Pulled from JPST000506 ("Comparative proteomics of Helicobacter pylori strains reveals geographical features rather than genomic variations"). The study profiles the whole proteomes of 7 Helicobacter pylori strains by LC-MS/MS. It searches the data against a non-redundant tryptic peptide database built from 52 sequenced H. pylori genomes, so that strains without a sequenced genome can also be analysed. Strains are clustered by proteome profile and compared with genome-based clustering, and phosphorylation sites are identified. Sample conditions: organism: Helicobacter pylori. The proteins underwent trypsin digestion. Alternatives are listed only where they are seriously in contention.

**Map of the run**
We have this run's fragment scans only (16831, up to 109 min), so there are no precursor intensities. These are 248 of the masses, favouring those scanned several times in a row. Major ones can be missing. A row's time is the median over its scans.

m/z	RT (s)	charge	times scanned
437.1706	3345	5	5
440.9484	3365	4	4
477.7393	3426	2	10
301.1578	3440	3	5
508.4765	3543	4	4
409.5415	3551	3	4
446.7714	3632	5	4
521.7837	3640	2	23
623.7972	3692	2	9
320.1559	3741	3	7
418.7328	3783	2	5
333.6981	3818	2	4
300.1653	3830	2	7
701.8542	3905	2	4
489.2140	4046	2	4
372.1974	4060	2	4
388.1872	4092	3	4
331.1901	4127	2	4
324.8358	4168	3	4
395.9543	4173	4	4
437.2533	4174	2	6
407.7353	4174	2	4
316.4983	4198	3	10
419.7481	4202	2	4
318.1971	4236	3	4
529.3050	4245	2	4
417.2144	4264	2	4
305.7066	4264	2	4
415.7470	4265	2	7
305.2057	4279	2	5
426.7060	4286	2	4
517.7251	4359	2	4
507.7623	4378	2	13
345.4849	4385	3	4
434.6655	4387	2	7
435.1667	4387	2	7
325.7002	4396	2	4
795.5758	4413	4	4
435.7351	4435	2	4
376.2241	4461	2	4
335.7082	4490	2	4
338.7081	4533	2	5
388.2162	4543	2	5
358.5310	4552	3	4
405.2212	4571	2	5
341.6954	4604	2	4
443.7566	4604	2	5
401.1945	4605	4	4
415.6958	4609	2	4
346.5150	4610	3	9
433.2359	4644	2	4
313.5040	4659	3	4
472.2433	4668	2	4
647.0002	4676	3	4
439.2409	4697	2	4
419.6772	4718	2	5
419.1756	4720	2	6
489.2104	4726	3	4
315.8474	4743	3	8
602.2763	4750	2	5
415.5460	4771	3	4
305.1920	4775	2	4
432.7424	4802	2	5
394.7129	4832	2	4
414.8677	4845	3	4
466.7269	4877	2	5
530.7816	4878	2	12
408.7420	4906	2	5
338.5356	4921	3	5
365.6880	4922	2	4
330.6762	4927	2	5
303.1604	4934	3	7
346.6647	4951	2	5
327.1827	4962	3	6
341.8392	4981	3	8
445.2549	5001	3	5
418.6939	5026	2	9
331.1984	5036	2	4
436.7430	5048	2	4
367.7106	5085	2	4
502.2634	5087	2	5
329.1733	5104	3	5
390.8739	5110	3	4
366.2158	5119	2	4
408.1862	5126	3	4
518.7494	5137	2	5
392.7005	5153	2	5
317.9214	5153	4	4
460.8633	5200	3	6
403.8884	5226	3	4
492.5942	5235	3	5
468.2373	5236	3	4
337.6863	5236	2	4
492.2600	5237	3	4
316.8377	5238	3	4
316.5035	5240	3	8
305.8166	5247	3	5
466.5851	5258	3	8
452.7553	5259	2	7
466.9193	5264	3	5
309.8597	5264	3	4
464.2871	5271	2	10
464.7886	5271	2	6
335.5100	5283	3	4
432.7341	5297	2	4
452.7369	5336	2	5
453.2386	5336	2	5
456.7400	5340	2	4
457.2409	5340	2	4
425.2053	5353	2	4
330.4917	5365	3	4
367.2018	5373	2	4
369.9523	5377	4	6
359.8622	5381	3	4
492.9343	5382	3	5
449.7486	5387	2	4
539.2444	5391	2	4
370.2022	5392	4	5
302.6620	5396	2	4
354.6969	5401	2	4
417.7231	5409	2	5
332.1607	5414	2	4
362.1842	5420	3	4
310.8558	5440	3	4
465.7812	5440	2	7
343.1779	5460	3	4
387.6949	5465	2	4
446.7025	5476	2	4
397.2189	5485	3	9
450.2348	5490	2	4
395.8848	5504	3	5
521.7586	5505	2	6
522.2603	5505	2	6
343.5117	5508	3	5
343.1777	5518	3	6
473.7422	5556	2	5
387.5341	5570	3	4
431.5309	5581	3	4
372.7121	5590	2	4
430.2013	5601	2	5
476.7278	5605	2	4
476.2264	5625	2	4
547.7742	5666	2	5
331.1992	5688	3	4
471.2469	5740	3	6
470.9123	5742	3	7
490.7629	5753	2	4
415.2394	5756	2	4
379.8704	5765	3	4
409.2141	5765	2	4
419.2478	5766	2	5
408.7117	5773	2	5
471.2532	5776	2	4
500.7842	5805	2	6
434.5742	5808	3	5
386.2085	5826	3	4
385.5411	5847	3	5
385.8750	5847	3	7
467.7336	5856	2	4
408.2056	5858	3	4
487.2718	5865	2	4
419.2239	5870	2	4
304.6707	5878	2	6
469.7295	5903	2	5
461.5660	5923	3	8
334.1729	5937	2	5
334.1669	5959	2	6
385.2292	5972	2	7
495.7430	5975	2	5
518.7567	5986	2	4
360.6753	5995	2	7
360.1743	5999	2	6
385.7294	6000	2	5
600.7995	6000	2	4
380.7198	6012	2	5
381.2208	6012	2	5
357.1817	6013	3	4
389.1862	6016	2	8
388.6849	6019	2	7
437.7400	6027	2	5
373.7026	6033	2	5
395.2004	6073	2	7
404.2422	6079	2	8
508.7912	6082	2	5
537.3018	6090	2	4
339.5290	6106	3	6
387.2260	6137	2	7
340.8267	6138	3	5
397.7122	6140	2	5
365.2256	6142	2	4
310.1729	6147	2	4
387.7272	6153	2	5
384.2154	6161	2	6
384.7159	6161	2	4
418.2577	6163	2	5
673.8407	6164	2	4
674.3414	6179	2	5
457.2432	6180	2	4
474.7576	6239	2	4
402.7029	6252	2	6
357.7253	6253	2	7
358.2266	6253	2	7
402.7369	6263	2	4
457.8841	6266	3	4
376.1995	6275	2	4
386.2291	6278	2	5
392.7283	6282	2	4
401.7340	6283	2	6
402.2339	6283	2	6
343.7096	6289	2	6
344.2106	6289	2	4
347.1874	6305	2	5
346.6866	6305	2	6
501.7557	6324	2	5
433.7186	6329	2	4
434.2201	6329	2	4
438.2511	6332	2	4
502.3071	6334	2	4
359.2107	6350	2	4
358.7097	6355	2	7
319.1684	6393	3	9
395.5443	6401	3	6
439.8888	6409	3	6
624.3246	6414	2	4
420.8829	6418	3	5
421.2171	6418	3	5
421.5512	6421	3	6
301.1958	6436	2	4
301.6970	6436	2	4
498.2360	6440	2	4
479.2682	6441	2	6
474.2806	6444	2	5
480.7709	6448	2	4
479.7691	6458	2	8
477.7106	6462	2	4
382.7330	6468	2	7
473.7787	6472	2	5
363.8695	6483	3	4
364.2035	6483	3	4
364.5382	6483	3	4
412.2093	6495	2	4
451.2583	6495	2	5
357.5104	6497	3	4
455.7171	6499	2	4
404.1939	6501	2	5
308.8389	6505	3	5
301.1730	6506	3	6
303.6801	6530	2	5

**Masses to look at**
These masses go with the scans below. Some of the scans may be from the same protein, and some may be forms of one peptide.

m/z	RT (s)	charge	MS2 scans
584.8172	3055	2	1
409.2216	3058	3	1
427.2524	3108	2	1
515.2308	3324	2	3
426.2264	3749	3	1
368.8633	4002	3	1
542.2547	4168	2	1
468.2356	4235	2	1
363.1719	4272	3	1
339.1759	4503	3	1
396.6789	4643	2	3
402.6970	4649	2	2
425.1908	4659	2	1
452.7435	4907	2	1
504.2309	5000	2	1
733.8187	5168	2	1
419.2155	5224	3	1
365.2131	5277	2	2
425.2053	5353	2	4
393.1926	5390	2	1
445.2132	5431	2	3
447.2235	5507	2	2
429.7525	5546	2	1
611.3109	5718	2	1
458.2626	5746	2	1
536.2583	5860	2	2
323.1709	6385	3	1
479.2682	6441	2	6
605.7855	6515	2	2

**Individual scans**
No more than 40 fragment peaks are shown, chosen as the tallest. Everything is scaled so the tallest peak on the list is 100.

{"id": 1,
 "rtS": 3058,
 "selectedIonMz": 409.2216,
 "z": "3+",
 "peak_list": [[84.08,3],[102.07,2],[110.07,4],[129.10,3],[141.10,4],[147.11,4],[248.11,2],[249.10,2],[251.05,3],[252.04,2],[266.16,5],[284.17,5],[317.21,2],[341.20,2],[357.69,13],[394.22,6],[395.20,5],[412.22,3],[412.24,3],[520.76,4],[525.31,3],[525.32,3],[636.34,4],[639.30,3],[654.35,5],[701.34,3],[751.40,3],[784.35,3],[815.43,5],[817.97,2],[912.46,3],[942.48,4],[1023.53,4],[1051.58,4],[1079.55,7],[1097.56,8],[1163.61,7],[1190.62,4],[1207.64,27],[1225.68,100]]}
Assignments: immonium K-NH3 (84.08), y1 (147.11), y2 (284.17), y3-NH3 (395.20), y3 (412.22), y8++ (520.76), y4 (525.31), y5-H2O (636.34), y5 (654.35), b5 (701.34), y7 (912.46), b7 (942.48), b8 (1079.55)
Peptide candidates:
1. [Carbamidomethyl]-KKEEELQHK, 0.50
2. K[Carbamidomethyl]KEEELQHK, 0.05
3. KK[Carbamidomethyl]EEELQHK, 0.05
4. something else, 0.40
The doubt is over which residue is modified.
Protein: Chaperone protein ClpB (HGK51_01360, A0ABD7CAX2), if the peptide is right

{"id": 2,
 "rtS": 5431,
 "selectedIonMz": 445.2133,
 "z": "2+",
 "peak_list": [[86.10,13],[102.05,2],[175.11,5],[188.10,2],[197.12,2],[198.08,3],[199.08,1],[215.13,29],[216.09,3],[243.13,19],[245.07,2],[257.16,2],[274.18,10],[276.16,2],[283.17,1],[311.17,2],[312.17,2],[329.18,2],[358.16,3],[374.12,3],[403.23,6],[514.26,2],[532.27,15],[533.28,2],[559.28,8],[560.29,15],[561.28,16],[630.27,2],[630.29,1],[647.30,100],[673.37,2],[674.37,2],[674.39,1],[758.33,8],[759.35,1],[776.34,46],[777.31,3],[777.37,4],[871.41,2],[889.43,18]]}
Assignments: immonium L/I (86.10), immonium E (102.05), a2 (215.13), b2 (243.13), ED internal (245.07), y2-NH3 (257.16), y2 (274.18), b3 (358.16), EDE internal (374.12), y3 (403.23), y4-H2O (514.26), y4 (532.27), y5-NH3 (630.27), y5 (647.30), y6-H2O (758.33), y6 (776.34), p (889.43)
Peptide candidates:
1. LEDEEVR, 0.99
Protein: Fumarate reductase flavoprotein subunit (frdA, O06913)

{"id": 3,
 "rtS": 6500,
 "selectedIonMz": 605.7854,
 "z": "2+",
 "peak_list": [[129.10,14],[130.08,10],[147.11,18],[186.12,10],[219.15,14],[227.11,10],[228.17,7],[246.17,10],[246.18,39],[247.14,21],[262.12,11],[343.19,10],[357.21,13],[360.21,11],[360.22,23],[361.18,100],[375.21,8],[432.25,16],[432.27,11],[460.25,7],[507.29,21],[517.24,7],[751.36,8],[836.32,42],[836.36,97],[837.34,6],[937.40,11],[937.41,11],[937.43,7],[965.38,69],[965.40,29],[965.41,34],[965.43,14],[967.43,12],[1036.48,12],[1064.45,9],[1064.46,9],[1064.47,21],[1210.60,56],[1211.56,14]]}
Assignments: y1-H2O (129.10), b2-NH3 (227.11), y2 (246.18), GFG internal (262.12), y3-H2O (357.21), b5 (517.24), y7 (751.36), b8 (836.36), a9 (937.40), b9 (965.40), y9 (967.43), b10 (1064.46)
Peptide candidates:
1. SRSEGFGDEVK, 0.99
Protein: Glutamyl-tRNA(Gln) amidotransferase subunit A (gatA, P56114)

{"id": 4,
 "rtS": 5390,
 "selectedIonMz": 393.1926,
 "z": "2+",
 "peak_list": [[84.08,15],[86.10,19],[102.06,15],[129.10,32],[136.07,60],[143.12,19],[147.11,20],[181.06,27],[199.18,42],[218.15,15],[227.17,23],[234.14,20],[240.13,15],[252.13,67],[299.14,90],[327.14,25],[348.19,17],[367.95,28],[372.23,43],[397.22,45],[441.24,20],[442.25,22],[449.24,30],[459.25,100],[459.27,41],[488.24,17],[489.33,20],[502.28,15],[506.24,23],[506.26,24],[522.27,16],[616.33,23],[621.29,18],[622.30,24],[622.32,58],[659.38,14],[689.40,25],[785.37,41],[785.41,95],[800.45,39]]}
Assignments: b2 (327.14), y4 (372.23), y5-H2O (441.24), y6 (622.32)
Peptide candidates:
1. YYSPGAK, 0.95
Protein: Peptide ABC transporter substrate-binding protein (AA973_01470, A0A1A9H982)

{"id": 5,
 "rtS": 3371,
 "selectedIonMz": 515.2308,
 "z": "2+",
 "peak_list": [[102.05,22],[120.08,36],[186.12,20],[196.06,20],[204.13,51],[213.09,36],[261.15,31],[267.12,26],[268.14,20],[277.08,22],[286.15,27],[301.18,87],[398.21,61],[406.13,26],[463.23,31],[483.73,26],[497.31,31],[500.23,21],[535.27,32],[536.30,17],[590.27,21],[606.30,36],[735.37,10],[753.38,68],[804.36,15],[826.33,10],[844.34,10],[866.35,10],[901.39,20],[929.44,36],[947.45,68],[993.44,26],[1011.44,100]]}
Assignments: immonium F (120.08), y1 (204.13), b2-CH4SO (213.09), y2 (261.15), y4++ (268.14), b2 (277.08), y3 (398.21), b3-H2O (406.13), y4 (535.27), y5 (606.30), y6 (753.38), b7 (826.33)
Peptide candidates:
1. EM[Oxidation]FAHHGK[Carbamidomethyl], 0.45
2. EM[Oxidation]FAHH[Carbamidomethyl]GK, 0.30
3. something else, 0.25
The doubt is over which residue is modified.
Protein: Urease subunit beta (ureB, P69996), if the peptide is right

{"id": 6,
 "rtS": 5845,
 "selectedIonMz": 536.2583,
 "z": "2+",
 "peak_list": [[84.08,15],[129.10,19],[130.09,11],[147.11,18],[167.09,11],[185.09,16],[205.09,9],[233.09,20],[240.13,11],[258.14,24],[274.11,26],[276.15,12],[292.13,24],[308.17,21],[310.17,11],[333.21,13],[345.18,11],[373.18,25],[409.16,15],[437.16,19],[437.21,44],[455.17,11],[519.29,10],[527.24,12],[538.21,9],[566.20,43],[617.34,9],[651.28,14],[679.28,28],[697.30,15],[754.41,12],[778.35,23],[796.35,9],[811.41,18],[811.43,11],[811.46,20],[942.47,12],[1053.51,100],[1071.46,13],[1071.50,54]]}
Assignments: immonium K-NH3 (84.08), y1-H2O (129.10), y1-NH3 (130.09), y1 (147.11), a2 (233.09), y2-H2O (258.14), b4-H2O (437.16), b4 (455.17), b5-H2O (566.20), b6-H2O (679.28), b6 (697.30), y6 (754.41), b7-H2O (778.35), b7 (796.35), y7 (811.43), y8 (942.47)
Peptide candidates:
1. EMGHEIVEK, 0.99
Protein: Glutamyl-tRNA(Gln) amidotransferase subunit A (gatA, P56114)

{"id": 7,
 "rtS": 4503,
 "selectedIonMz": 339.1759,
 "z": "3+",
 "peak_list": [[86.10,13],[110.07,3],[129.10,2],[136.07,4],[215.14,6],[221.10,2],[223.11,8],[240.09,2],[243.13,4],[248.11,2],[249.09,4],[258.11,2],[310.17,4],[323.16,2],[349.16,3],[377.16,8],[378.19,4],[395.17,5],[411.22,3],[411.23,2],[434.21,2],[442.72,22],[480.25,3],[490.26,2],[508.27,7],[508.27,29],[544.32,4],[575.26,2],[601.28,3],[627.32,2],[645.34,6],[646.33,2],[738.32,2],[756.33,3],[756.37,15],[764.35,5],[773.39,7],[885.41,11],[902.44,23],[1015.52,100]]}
Assignments: immonium L/I (86.10), immonium H (110.07), immonium Y (136.07), a2 (215.14), EQ-H2O internal (240.09), b2 (243.13), EQ internal (258.11), y2 (310.17), y5++ (323.16), EQH-H2O internal (377.16), y6-H2O++ (378.19), EQH internal (395.17), y3 (411.22), y7-H2O++ (442.72), y4-H2O (490.26), y4 (508.27), y5-H2O (627.32), y5 (645.34), y6-NH3 (756.37), y6 (773.39), y7-NH3 (885.41), y7 (902.44), p (1015.52)
Peptide candidates:
1. IEQHPTYK, 0.99
Protein: Phospho-2-dehydro-3-deoxyheptonate aldolase (BB451_02520, A0AB73QLH6)

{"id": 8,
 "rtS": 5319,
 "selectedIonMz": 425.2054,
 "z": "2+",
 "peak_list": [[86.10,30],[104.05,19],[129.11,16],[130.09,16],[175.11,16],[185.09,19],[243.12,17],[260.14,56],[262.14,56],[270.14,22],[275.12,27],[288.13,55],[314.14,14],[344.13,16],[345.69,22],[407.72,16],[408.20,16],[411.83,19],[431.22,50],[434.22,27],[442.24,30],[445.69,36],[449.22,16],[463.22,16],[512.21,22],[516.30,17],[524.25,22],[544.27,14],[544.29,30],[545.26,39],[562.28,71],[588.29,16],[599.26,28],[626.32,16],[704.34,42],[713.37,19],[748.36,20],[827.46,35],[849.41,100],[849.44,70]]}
Assignments: y1-NH3 (130.09), a2 (260.14), y2 (262.14), b2 (288.13), y4 (434.22), y5-H2O (544.27), y5-NH3 (545.26), y5 (562.28), y6 (748.36)
Peptide candidates:
1. TWQTADK, 0.95
Protein: Urease subunit beta (ureB, P69996)

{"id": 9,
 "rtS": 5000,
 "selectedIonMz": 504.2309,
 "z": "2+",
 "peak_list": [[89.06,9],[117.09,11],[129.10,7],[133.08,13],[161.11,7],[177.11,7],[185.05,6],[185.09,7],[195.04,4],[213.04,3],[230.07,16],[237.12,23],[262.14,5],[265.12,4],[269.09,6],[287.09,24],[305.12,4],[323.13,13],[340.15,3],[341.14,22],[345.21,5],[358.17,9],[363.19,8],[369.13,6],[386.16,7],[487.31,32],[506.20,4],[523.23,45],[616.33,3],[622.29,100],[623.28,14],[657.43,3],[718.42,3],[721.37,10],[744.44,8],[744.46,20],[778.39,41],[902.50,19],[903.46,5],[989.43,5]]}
Assignments: b2-NH3 (213.04), b2 (230.07), b3-H2O (269.09), b3 (287.09), a4 (358.17), y3 (363.19), b4-NH3 (369.13), b4 (386.16), y4-NH3 (506.20), y4 (523.23), y5 (622.29), y6 (721.37), y7 (778.39)
Peptide candidates:
1. DNGVVC[Carbamidomethyl]TSR, 0.99
Protein: a variant or close relative of Quinolinate synthase (nadA, Q9ZJN1)

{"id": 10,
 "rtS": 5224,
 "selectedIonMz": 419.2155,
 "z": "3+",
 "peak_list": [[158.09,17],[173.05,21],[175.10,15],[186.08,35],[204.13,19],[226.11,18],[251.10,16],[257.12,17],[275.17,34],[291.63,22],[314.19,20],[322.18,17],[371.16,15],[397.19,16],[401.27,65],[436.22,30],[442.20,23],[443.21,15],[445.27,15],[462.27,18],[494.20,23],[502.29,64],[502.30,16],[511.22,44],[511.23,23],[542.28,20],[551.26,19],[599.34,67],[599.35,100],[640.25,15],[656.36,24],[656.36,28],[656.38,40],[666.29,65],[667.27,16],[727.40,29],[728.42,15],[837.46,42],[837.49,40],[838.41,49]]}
Assignments: a2 (158.09), b2 (186.08), y2 (204.13), b3 (257.12), y3 (275.17), b4 (371.16), b5 (442.20), y5 (445.27), y6 (502.30), b6-H2O (511.23), y7 (599.35), b8-NH3 (640.25), y8 (656.36), y9 (727.40)
Peptide candidates:
1. [Carbamidomethyl]-GAANASAGPGAVAGK, 0.75
2. something else, 0.25
Protein: Heme transporter BhuA (bhuA_1, A0AAD1DAA1), if the peptide is right

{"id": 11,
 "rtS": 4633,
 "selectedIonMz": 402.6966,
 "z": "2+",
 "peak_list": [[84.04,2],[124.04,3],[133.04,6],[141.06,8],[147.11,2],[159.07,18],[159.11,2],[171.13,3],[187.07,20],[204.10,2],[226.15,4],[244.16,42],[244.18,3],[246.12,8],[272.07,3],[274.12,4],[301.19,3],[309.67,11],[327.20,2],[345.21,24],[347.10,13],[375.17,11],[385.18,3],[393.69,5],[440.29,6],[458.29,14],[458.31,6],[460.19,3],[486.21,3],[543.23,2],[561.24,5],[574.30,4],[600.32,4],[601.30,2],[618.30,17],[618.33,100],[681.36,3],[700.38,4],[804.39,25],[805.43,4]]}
Assignments: immonium E-H2O (84.04), y1 (147.11), a2 (159.07), b2 (187.07), y2 (244.16), C[Carbamidomethyl]I-CO internal (246.12), C[Carbamidomethyl]I internal (274.12), y5++ (309.67), y3-H2O (327.20), y3 (345.21), b3 (347.10), C[Carbamidomethyl]IT internal (375.17), p-H2O++ (393.69), y4-H2O (440.29), y4 (458.29), b4 (460.19), b5-H2O (543.23), b5 (561.24), y5-H2O (600.32), y5-NH3 (601.30), y5 (618.33), p (804.39)
Peptide candidates:
1. GEC[Carbamidomethyl]ITPK, 0.98
Protein: 5'-nucleotidase SurE (surE, A0AAE7P4F1)

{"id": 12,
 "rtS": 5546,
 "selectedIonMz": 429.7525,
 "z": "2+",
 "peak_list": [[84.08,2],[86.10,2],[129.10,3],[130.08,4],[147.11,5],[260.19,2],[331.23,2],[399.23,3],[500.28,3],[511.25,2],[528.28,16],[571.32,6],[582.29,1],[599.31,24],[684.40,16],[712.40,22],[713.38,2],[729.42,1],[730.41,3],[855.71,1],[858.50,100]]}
Assignments: immonium K-NH3 (84.08), immonium L/I (86.10), y1-NH3 (130.08), y3 (331.23), b3 (399.23), a4 (500.28), b4-NH3 (511.25), b4 (528.28), a5 (571.32), b5-NH3 (582.29), b5 (599.31), a6 (684.40), b6 (712.40), p (858.50)
Peptide candidates:
1. RLEEALK, 0.95
Protein: Fumarate reductase flavoprotein subunit (frdA, O06913)

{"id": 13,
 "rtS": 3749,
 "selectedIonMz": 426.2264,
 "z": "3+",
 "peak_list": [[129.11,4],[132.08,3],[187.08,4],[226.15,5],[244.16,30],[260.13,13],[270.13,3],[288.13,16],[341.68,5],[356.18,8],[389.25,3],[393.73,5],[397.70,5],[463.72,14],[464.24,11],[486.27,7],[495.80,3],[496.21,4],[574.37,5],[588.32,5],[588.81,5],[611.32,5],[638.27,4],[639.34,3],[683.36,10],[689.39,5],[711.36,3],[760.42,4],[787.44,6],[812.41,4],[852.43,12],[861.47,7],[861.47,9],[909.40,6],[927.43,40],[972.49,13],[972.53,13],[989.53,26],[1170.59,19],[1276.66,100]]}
Relative to scan 8, the neutral mass is about 427.26 Da heavier. The peaks in common include that scan's b2. Shifted by that mass: that scan's y2 to 689.39 (y5 here), y4 to 861.47 (y7 here), y5 to 989.53 (y8 here).
Assignments: a2 (260.13), b2-H2O (270.13), b2 (288.13), y3 (389.25), y8-H2O++ (486.27), y4 (574.37), y9++ (588.32), y5 (689.39), y6 (760.42), y7 (861.47), y8-NH3 (972.49), y8 (989.53), p (1276.66)
Peptide candidates:
1. TWQTADK[Carbamidomethyl]NKK, 0.70
2. something else, 0.30
Protein: Urease subunit beta (ureB, P69996), if the peptide is right

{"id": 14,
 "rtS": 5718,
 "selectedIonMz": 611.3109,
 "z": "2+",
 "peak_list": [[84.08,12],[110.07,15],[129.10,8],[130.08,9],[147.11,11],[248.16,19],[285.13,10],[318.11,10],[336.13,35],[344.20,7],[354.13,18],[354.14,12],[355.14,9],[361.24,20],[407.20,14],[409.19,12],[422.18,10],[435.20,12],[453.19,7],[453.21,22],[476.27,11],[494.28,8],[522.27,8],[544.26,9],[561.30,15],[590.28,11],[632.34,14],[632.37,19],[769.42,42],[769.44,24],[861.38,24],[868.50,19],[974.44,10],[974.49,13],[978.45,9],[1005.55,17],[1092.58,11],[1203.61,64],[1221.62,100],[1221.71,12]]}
Assignments: immonium H (110.07), y1-H2O (129.10), y1-NH3 (130.08), y1 (147.11), y2 (248.16), b3-H2O (336.13), b3 (354.14), y3 (361.24), b8-H2O++ (422.18), b4-H2O (435.20), b4 (453.21), y4 (476.27), y9-H2O++ (494.28), b5 (590.28), y7 (769.42), b8 (861.38), y8 (868.50), y9 (1005.55), y10 (1092.58), p (1221.62)
Peptide candidates:
1. ESHVHGVDITK, 0.99
Protein: Inosine-5'-monophosphate dehydrogenase (guaB, P56088)

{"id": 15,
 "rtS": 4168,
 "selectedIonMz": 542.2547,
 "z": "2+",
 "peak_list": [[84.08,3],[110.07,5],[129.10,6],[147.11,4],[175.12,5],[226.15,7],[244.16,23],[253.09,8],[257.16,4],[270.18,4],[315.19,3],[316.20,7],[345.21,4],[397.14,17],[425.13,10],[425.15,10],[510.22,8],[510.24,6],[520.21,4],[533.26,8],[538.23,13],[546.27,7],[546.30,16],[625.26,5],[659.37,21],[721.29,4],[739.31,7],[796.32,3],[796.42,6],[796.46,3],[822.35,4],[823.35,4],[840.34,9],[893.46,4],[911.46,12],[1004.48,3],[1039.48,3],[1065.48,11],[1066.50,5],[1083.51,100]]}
Assignments: immonium H (110.07), y1-H2O (129.10), y2 (244.16), y3 (345.21), b4 (425.15), b5-H2O (520.21), p-H2O++ (533.26), b5 (538.23), y5 (546.30), b6 (625.26), y6 (659.37), b7-H2O (721.29), b7 (739.31), y7 (796.42), b8 (840.34), y8-H2O (893.46), y8 (911.46), p (1083.51)
Peptide candidates:
1. GDDHLSNTPK, 0.99
Protein: Glutamate--tRNA ligase 1 (gltX1, P96551)

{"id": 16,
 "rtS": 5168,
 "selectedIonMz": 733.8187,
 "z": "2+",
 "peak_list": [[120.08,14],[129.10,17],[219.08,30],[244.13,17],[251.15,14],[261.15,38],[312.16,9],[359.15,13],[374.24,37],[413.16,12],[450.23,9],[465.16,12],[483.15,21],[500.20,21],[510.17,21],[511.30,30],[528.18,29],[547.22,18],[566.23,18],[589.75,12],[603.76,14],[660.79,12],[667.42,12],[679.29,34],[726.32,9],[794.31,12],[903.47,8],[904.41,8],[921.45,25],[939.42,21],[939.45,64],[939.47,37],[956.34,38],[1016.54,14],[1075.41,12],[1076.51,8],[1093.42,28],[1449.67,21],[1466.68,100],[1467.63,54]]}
Assignments: y1-H2O (129.10), a2 (219.08), y2-NH3 (244.13), HL internal (251.15), y2 (261.15), y3 (374.24), b5-H2O (510.17), y4 (511.30), b5 (528.18), b11++ (603.76), y8-H2O (921.45), y8 (939.45), b9 (956.34), y9 (1076.51), b10 (1093.42)
Peptide candidates:
1. DMGSHPSEDHLNK, 0.90
Protein: Methyltransferase (BB432_03185, A0AAX0RIA6)

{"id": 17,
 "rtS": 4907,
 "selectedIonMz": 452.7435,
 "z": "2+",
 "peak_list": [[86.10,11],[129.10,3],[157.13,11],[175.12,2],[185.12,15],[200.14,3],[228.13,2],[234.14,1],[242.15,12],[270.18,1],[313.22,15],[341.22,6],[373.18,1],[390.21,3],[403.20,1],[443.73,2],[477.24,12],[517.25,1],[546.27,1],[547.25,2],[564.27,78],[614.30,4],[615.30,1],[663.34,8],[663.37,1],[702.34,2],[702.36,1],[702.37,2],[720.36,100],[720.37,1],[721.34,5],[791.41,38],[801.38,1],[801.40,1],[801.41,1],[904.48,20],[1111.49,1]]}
Assignments: immonium L/I (86.10), AGV internal (228.13), b3 (242.15), a4 (313.22), b4 (341.22), y3-NH3 (373.18), y3 (390.21), p-H2O++ (443.73), y4 (477.24), y5-H2O (546.27), y5-NH3 (547.25), y5 (564.27), y6 (663.34), y7-H2O (702.36), y7 (720.36), y8 (791.41), p (904.48)
Peptide candidates:
1. LAGVSSSQR, 0.99
Protein: Flagellar biosynthesis protein FlhF (flhF, O25679)

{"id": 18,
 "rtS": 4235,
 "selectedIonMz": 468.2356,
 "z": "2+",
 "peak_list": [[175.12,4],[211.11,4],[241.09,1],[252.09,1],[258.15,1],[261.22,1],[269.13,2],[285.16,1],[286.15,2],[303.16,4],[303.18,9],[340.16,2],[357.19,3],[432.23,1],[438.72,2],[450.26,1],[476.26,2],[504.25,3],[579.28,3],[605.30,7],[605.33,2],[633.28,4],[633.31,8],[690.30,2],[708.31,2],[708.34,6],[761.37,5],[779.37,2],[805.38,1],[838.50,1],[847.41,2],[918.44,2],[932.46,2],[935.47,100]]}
Assignments: y1 (175.12), b2-NH3 (211.11), y2-NH3 (286.15), y2 (303.18), b3-NH3 (340.16), b3 (357.19), y3 (432.23), b4 (504.25), y4 (579.28), b5 (633.31), y5 (708.34), b6 (761.37), y6-NH3 (847.41)
Peptide candidates:
1. AREFEQR, 0.99
Protein: Plasminogen-binding protein PgbA (pgbA, Q9ZLW8) (or a close relative)

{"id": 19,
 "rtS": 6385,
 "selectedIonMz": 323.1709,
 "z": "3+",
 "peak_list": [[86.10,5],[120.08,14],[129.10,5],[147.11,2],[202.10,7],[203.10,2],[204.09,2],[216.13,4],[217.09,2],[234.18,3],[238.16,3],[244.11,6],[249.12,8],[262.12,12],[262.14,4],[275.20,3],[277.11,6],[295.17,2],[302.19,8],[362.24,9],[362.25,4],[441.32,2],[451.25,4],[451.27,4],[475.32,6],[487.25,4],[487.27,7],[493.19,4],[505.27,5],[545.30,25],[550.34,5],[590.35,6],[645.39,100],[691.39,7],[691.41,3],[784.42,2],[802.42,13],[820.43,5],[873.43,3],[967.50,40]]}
Assignments: immonium L/I (86.10), immonium F (120.08), y1-H2O (129.10), y1 (147.11), y4++ (238.16), a2 (249.12), y2 (275.20), b2 (277.11), y3 (362.24), y4 (475.32), b4 (493.19), y5 (590.35), y6 (691.39), y7-H2O (802.42), y7 (820.43), p (967.50)
Peptide candidates:
1. FETDLSKK, 0.95
Protein: Inosine-5'-monophosphate dehydrogenase (guaB, P56088)

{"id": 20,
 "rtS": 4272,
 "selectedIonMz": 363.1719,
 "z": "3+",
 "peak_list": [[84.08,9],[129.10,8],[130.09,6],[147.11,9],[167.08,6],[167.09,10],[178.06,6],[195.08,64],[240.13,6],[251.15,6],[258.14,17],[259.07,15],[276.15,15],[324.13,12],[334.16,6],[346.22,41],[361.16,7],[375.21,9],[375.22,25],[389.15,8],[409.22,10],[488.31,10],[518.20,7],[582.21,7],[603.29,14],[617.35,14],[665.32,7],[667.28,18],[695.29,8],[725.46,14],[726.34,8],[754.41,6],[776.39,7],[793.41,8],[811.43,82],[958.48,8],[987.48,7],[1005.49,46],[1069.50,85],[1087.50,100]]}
Against scan 6, this peptide measures about 15.99 Da heavier. Shared peaks include scan 6's y6 and y7. Moved by the same mass: scan 6's y8 to 958.48.
Assignments: immonium K-NH3 (84.08), y2-H2O (258.14), b2-H2O (259.07), y2 (276.15), GHE internal (324.13), y3 (375.22), y4 (488.31), b5-H2O (582.21), y5 (617.35), b6-H2O (695.29), y6 (754.41), y7-H2O (793.41), y7 (811.43), y8 (958.48), p (1087.50)
Peptide candidates:
1. EM[Oxidation]GHEIVEK, 0.99
Protein: Glutamyl-tRNA(Gln) amidotransferase subunit A (gatA, P56114)

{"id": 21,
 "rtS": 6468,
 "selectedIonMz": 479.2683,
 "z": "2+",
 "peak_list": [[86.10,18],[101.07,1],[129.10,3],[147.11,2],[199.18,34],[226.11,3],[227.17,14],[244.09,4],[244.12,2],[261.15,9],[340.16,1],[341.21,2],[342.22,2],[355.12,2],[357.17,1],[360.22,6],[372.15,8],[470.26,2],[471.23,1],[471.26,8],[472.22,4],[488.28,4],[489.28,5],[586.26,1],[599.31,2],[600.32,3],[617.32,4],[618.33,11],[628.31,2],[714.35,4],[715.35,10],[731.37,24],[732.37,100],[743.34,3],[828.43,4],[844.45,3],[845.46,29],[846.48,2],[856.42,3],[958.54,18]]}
Assignments: immonium L/I (86.10), immonium Q (101.07), y2 (261.15), b3 (341.21), LNE internal (357.17), y3 (360.22), NEQ internal (372.15), b4 (470.26), y4-NH3 (471.26), y4 (488.28), y5-H2O (599.31), y5 (617.32), y6-NH3 (714.35), y6 (731.37), y7 (844.45)
Peptide candidates:
1. LLNEQVNK, 0.99
Protein: Bacterial non-heme ferritin (ftnA, P52093)

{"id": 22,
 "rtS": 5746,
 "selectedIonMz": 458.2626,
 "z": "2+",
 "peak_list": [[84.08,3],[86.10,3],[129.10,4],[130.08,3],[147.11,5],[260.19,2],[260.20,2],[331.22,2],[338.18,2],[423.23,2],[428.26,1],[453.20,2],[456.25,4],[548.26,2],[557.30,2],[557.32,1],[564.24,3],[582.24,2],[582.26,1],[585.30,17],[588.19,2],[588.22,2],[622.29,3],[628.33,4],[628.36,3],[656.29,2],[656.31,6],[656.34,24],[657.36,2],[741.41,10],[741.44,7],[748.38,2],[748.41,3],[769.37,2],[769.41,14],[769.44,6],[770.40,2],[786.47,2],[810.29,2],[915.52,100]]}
Assignments: immonium K-NH3 (84.08), immonium L/I (86.10), y1 (147.11), y2 (260.20), a3 (428.26), b3 (456.25), b4 (585.30), y5-H2O (628.33), b5 (656.34), y6-H2O (741.41), b6 (769.41), p (915.52)
Peptide candidates:
1. RLE[Carbamidomethyl]EALK, 0.25
2. [Carbamidomethyl]-RLEEALK, 0.10
3. something else, 0.65
The doubt is over which residue is modified.
Protein: Fumarate reductase flavoprotein subunit (frdA, O06913), if the peptide is right

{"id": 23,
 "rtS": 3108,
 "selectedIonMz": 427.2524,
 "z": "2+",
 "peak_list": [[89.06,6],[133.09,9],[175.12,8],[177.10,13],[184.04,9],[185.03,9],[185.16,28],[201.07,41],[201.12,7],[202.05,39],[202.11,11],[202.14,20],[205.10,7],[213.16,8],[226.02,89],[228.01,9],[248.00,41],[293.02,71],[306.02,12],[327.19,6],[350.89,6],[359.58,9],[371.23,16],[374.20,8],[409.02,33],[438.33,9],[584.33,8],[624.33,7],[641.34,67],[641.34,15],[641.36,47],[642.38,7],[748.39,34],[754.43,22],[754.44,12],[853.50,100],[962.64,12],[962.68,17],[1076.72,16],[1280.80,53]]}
Assignments: y1 (175.12), a2 (185.16), b2 (213.16), y5 (584.33), y6-NH3 (624.33), y6 (641.34), y7 (754.43), p (853.50)
Peptide candidates:
1. VLGGSHKR, 0.90
Protein: Large ribosomal subunit protein uL14 (rplN, P56039)

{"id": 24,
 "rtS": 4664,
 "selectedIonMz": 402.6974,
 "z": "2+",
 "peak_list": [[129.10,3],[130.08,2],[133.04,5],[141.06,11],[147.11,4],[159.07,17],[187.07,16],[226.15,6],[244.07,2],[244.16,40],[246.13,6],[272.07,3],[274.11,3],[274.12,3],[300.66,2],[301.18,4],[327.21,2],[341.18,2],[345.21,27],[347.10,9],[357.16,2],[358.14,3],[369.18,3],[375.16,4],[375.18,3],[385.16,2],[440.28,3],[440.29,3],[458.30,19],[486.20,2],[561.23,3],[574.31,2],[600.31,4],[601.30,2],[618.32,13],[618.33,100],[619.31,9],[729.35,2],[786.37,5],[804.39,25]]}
The same precursor as scan 11. Shared peaks include that scan's b2, b3, b5, y1, y2, y3, y4 and y5.
Assignments: y1-H2O (129.10), y1-NH3 (130.08), immonium C(cam) (133.04), y1 (147.11), a2 (159.07), b2 (187.07), y2-H2O (226.15), y2 (244.16), y5-H2O++ (300.66), y3-H2O (327.21), y3 (345.21), b3 (347.10), y4-H2O (440.29), y4 (458.30), b5 (561.23), y5-H2O (600.31), y5-NH3 (601.30), y5 (618.33), y6-H2O (729.35), p (804.39)
Peptide candidates:
1. GEC[Carbamidomethyl]ITPK, 0.98
Protein: 5'-nucleotidase SurE (surE, A0AAE7P4F1)

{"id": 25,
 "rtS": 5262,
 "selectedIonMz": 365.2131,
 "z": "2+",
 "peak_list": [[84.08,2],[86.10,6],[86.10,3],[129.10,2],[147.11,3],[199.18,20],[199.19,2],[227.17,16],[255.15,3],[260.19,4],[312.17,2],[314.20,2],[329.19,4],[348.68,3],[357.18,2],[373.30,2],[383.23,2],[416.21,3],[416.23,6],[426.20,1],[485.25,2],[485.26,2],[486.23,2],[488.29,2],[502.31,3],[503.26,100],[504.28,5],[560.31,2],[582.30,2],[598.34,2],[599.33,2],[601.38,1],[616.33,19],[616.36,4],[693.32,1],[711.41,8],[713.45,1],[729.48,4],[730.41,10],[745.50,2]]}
Assignments: immonium L/I (86.10), b2 (227.17), y2-NH3 (255.15), y3-NH3 (312.17), b3 (314.20), y3 (329.19), b4-H2O (383.23), y4 (416.23), y5-H2O (485.25), y5-NH3 (486.23), y5 (503.26), y6-H2O (598.34), y6 (616.33)
Peptide candidates:
1. LLSSGPR, 0.98
Protein: Aspartate ammonia-lyase (aspA, P56149)

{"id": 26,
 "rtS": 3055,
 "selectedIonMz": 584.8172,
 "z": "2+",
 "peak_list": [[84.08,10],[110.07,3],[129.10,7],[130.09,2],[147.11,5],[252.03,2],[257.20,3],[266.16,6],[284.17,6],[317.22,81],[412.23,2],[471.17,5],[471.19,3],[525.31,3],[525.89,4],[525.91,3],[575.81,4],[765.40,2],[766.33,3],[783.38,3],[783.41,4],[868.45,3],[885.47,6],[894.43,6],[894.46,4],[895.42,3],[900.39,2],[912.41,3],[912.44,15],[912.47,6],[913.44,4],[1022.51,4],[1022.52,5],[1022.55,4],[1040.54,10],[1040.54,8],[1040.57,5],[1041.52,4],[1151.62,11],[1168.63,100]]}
Assignments: immonium H (110.07), y1-H2O (129.10), y1-NH3 (130.09), y1 (147.11), b2 (257.20), y2 (284.17), y3 (412.23), y4 (525.31), p-H2O++ (575.81), y6-H2O (765.40), y6 (783.41), b7-NH3 (868.45), b7 (885.47), y7-H2O (894.43), y7-NH3 (895.42), y7 (912.44), b8 (1022.52), y8 (1040.54), p (1168.63)
Peptide candidates:
1. KKEEELQHK, 0.99
Protein: Chaperone protein ClpB (HGK51_01360, A0ABD7CAX2)

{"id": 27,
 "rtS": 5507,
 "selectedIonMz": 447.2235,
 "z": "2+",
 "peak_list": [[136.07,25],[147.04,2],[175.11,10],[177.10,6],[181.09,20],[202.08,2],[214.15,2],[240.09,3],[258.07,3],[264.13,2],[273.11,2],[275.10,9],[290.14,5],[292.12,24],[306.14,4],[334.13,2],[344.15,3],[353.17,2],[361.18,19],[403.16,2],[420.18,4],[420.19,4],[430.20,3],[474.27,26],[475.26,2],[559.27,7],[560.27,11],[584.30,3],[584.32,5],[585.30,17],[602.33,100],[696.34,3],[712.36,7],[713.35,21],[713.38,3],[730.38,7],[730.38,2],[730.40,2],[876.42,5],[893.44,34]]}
Assignments: immonium Y (136.07), a2 (264.13), y2-NH3 (273.11), b2-NH3 (275.10), y2 (290.14), b2 (292.12), y3-NH3 (344.15), y3 (361.18), b3-NH3 (403.16), b3 (420.19), y4 (474.27), y5-H2O (584.32), y5-NH3 (585.30), y5 (602.33), y6-H2O (712.36), y6-NH3 (713.35), y6 (730.38), p (893.44)
Peptide candidates:
1. YQQIADR, 0.99
Protein: Phospho-2-dehydro-3-deoxyheptonate aldolase (BB451_02520, A0AB73QLH6)

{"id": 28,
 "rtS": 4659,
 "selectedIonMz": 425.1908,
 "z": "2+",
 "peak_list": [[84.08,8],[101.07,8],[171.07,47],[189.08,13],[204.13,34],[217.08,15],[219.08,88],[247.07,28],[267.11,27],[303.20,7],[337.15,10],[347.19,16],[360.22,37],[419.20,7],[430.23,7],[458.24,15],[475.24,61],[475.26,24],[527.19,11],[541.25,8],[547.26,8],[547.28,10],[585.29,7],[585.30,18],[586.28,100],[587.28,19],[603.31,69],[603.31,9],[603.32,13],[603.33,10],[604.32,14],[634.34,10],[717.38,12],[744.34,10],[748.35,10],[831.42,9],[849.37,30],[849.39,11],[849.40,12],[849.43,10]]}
Assignments: no assignments
Peptide candidates: no reliable match

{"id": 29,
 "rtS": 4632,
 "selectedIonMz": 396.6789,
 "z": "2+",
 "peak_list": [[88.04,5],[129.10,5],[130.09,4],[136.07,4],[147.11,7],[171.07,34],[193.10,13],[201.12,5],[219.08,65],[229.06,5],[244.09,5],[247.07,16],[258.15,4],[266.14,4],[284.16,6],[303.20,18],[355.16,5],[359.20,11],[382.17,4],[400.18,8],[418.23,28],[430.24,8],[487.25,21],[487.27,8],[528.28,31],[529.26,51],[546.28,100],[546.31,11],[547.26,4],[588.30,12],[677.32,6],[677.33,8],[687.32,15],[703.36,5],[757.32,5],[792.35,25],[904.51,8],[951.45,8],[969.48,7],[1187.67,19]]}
Assignments: a1 (88.04), y1-NH3 (130.09), y1 (147.11), a2 (219.08), QD internal (244.09), b2 (247.07), y3 (303.20), QDGV internal (400.18), y4 (418.23), y5-H2O (528.28), y5-NH3 (529.26), y5 (546.28), y6 (677.33), p (792.35)
Peptide candidates:
1. DMQDGVK, 0.99
Protein: Urease subunit beta (ureB, P69996)

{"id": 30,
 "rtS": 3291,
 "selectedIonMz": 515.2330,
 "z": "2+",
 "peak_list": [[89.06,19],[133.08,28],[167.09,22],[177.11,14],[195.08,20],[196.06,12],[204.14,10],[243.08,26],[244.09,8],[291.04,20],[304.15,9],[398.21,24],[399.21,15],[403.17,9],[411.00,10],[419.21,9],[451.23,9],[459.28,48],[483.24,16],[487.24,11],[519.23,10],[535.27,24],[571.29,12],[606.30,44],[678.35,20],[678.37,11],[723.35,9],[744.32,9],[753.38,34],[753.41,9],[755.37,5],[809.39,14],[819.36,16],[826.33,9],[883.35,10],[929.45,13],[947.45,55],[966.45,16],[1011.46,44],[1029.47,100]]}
Assignments: y3 (398.21), y4 (535.27), y6 (753.38), b6 (826.33), b7 (883.35)
Peptide candidates:
1. EM[Oxidation]FAHH[Carbamidomethyl]GK, 0.75
2. something else, 0.25
Protein: Urease subunit beta (ureB, P69996), if the peptide is right

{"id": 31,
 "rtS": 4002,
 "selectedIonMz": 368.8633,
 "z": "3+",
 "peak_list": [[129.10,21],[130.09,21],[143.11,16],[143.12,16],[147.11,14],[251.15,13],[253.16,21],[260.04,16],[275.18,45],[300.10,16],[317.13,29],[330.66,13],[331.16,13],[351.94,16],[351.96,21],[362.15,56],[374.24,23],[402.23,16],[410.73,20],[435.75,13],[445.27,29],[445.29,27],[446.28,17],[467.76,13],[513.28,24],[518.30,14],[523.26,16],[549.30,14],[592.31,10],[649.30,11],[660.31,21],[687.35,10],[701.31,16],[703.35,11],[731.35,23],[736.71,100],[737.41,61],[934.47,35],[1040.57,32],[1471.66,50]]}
Assignments: y1-H2O (129.10), y1-NH3 (130.09), y1 (147.11), y3 (275.18), b5++ (330.66), y4 (374.24), y5 (445.29), b4 (513.28), y6 (592.31), b5 (660.31), b6 (731.35), y9 (934.47)
Peptide candidates:
1. [Carbamidomethyl]-IREGM[Oxidation]AVGAK, 0.50
2. IRE[Carbamidomethyl]GM[Oxidation]AVGAK, 0.25
3. something else, 0.25
The doubt is over which residue is modified.
Protein: Large ribosomal subunit protein uL5 (rplE, P56033), if the peptide is right

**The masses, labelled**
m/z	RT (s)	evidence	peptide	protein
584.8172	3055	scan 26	KKEEELQHK	Chaperone protein ClpB (A0ABD7CAX2)
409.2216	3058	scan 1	[Carbamidomethyl]-KKEEELQHK (uncertain)	Chaperone protein ClpB (A0ABD7CAX2), if the peptide is right
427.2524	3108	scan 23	VLGGSHKR	rplN
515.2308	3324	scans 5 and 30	EM[Oxidation]FAHH[Carbamidomethyl]GK (uncertain)	ureB, if the peptide is right
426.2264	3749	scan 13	TWQTADK[Carbamidomethyl]NKK (uncertain)	ureB, if the peptide is right
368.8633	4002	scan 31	[Carbamidomethyl]-IREGM[Oxidation]AVGAK (uncertain)	rplE, if the peptide is right
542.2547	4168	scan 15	GDDHLSNTPK	gltX1
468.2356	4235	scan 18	AREFEQR	pgbA (or a close relative)
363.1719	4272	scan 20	EM[Oxidation]GHEIVEK	gatA
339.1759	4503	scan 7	IEQHPTYK	Phospho-2-dehydro-3-deoxyheptonate aldolase (A0AB73QLH6)
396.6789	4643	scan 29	DMQDGVK	ureB
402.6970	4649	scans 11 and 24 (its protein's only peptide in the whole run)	GEC[Carbamidomethyl]ITPK	surE (rests on one peptide)
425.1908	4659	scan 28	unknown	-
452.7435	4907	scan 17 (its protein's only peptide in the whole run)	LAGVSSSQR	flhF (rests on one peptide)
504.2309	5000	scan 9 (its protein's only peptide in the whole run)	DNGVVC[Carbamidomethyl]TSR	a variant or close relative of nadA (rests on one peptide)
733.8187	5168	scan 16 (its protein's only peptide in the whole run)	DMGSHPSEDHLNK	Methyltransferase (A0AAX0RIA6) (rests on one peptide)
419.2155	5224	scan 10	[Carbamidomethyl]-GAANASAGPGAVAGK (uncertain)	Heme transporter BhuA (A0AAD1DAA1), if the peptide is right
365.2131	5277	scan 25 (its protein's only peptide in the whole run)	LLSSGPR	aspA (rests on one peptide)
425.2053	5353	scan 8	TWQTADK	ureB
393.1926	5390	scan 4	YYSPGAK	Peptide ABC transporter substrate-binding protein (A0A1A9H982)
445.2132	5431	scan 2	LEDEEVR	frdA
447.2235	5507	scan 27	YQQIADR	Phospho-2-dehydro-3-deoxyheptonate aldolase (A0AB73QLH6)
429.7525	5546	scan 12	RLEEALK	frdA
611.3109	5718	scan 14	ESHVHGVDITK	guaB
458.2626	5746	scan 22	RLE[Carbamidomethyl]EALK (only a guess)	frdA, if the peptide is right
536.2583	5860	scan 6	EMGHEIVEK	gatA
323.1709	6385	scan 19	FETDLSKK	guaB
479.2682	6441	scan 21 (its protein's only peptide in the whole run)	LLNEQVNK	ftnA (rests on one peptide)
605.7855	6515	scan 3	SRSEGFGDEVK	gatA

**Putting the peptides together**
- Scans 2 and 12: 2 peptides of Fumarate reductase flavoprotein subunit (frdA, O06913). These scans cover residues 513-519 and 680-686 of its 714 residues. Scan 22 may belong here too.
- Scans 3, 6 and 20: 2 peptides of Glutamyl-tRNA(Gln) amidotransferase subunit A (gatA, P56114). These scans cover residues 261-269 and 318-328 of its 453 residues.
- Scans 7 and 27: 2 peptides of Phospho-2-dehydro-3-deoxyheptonate aldolase (BB451_02520, A0AB73QLH6). These scans cover residues 16-23 and 198-204 of its 449 residues.
- Scans 8 and 29: 2 peptides of Urease subunit beta (ureB, P69996). These scans cover residues 103-109 and 376-382 of its 569 residues. Scans 5, 13 and 30 may belong here too.
- Scans 14 and 19: 2 peptides of Inosine-5'-monophosphate dehydrogenase (guaB, P56088). These scans cover residues 140-147 and 464-474 of its 481 residues.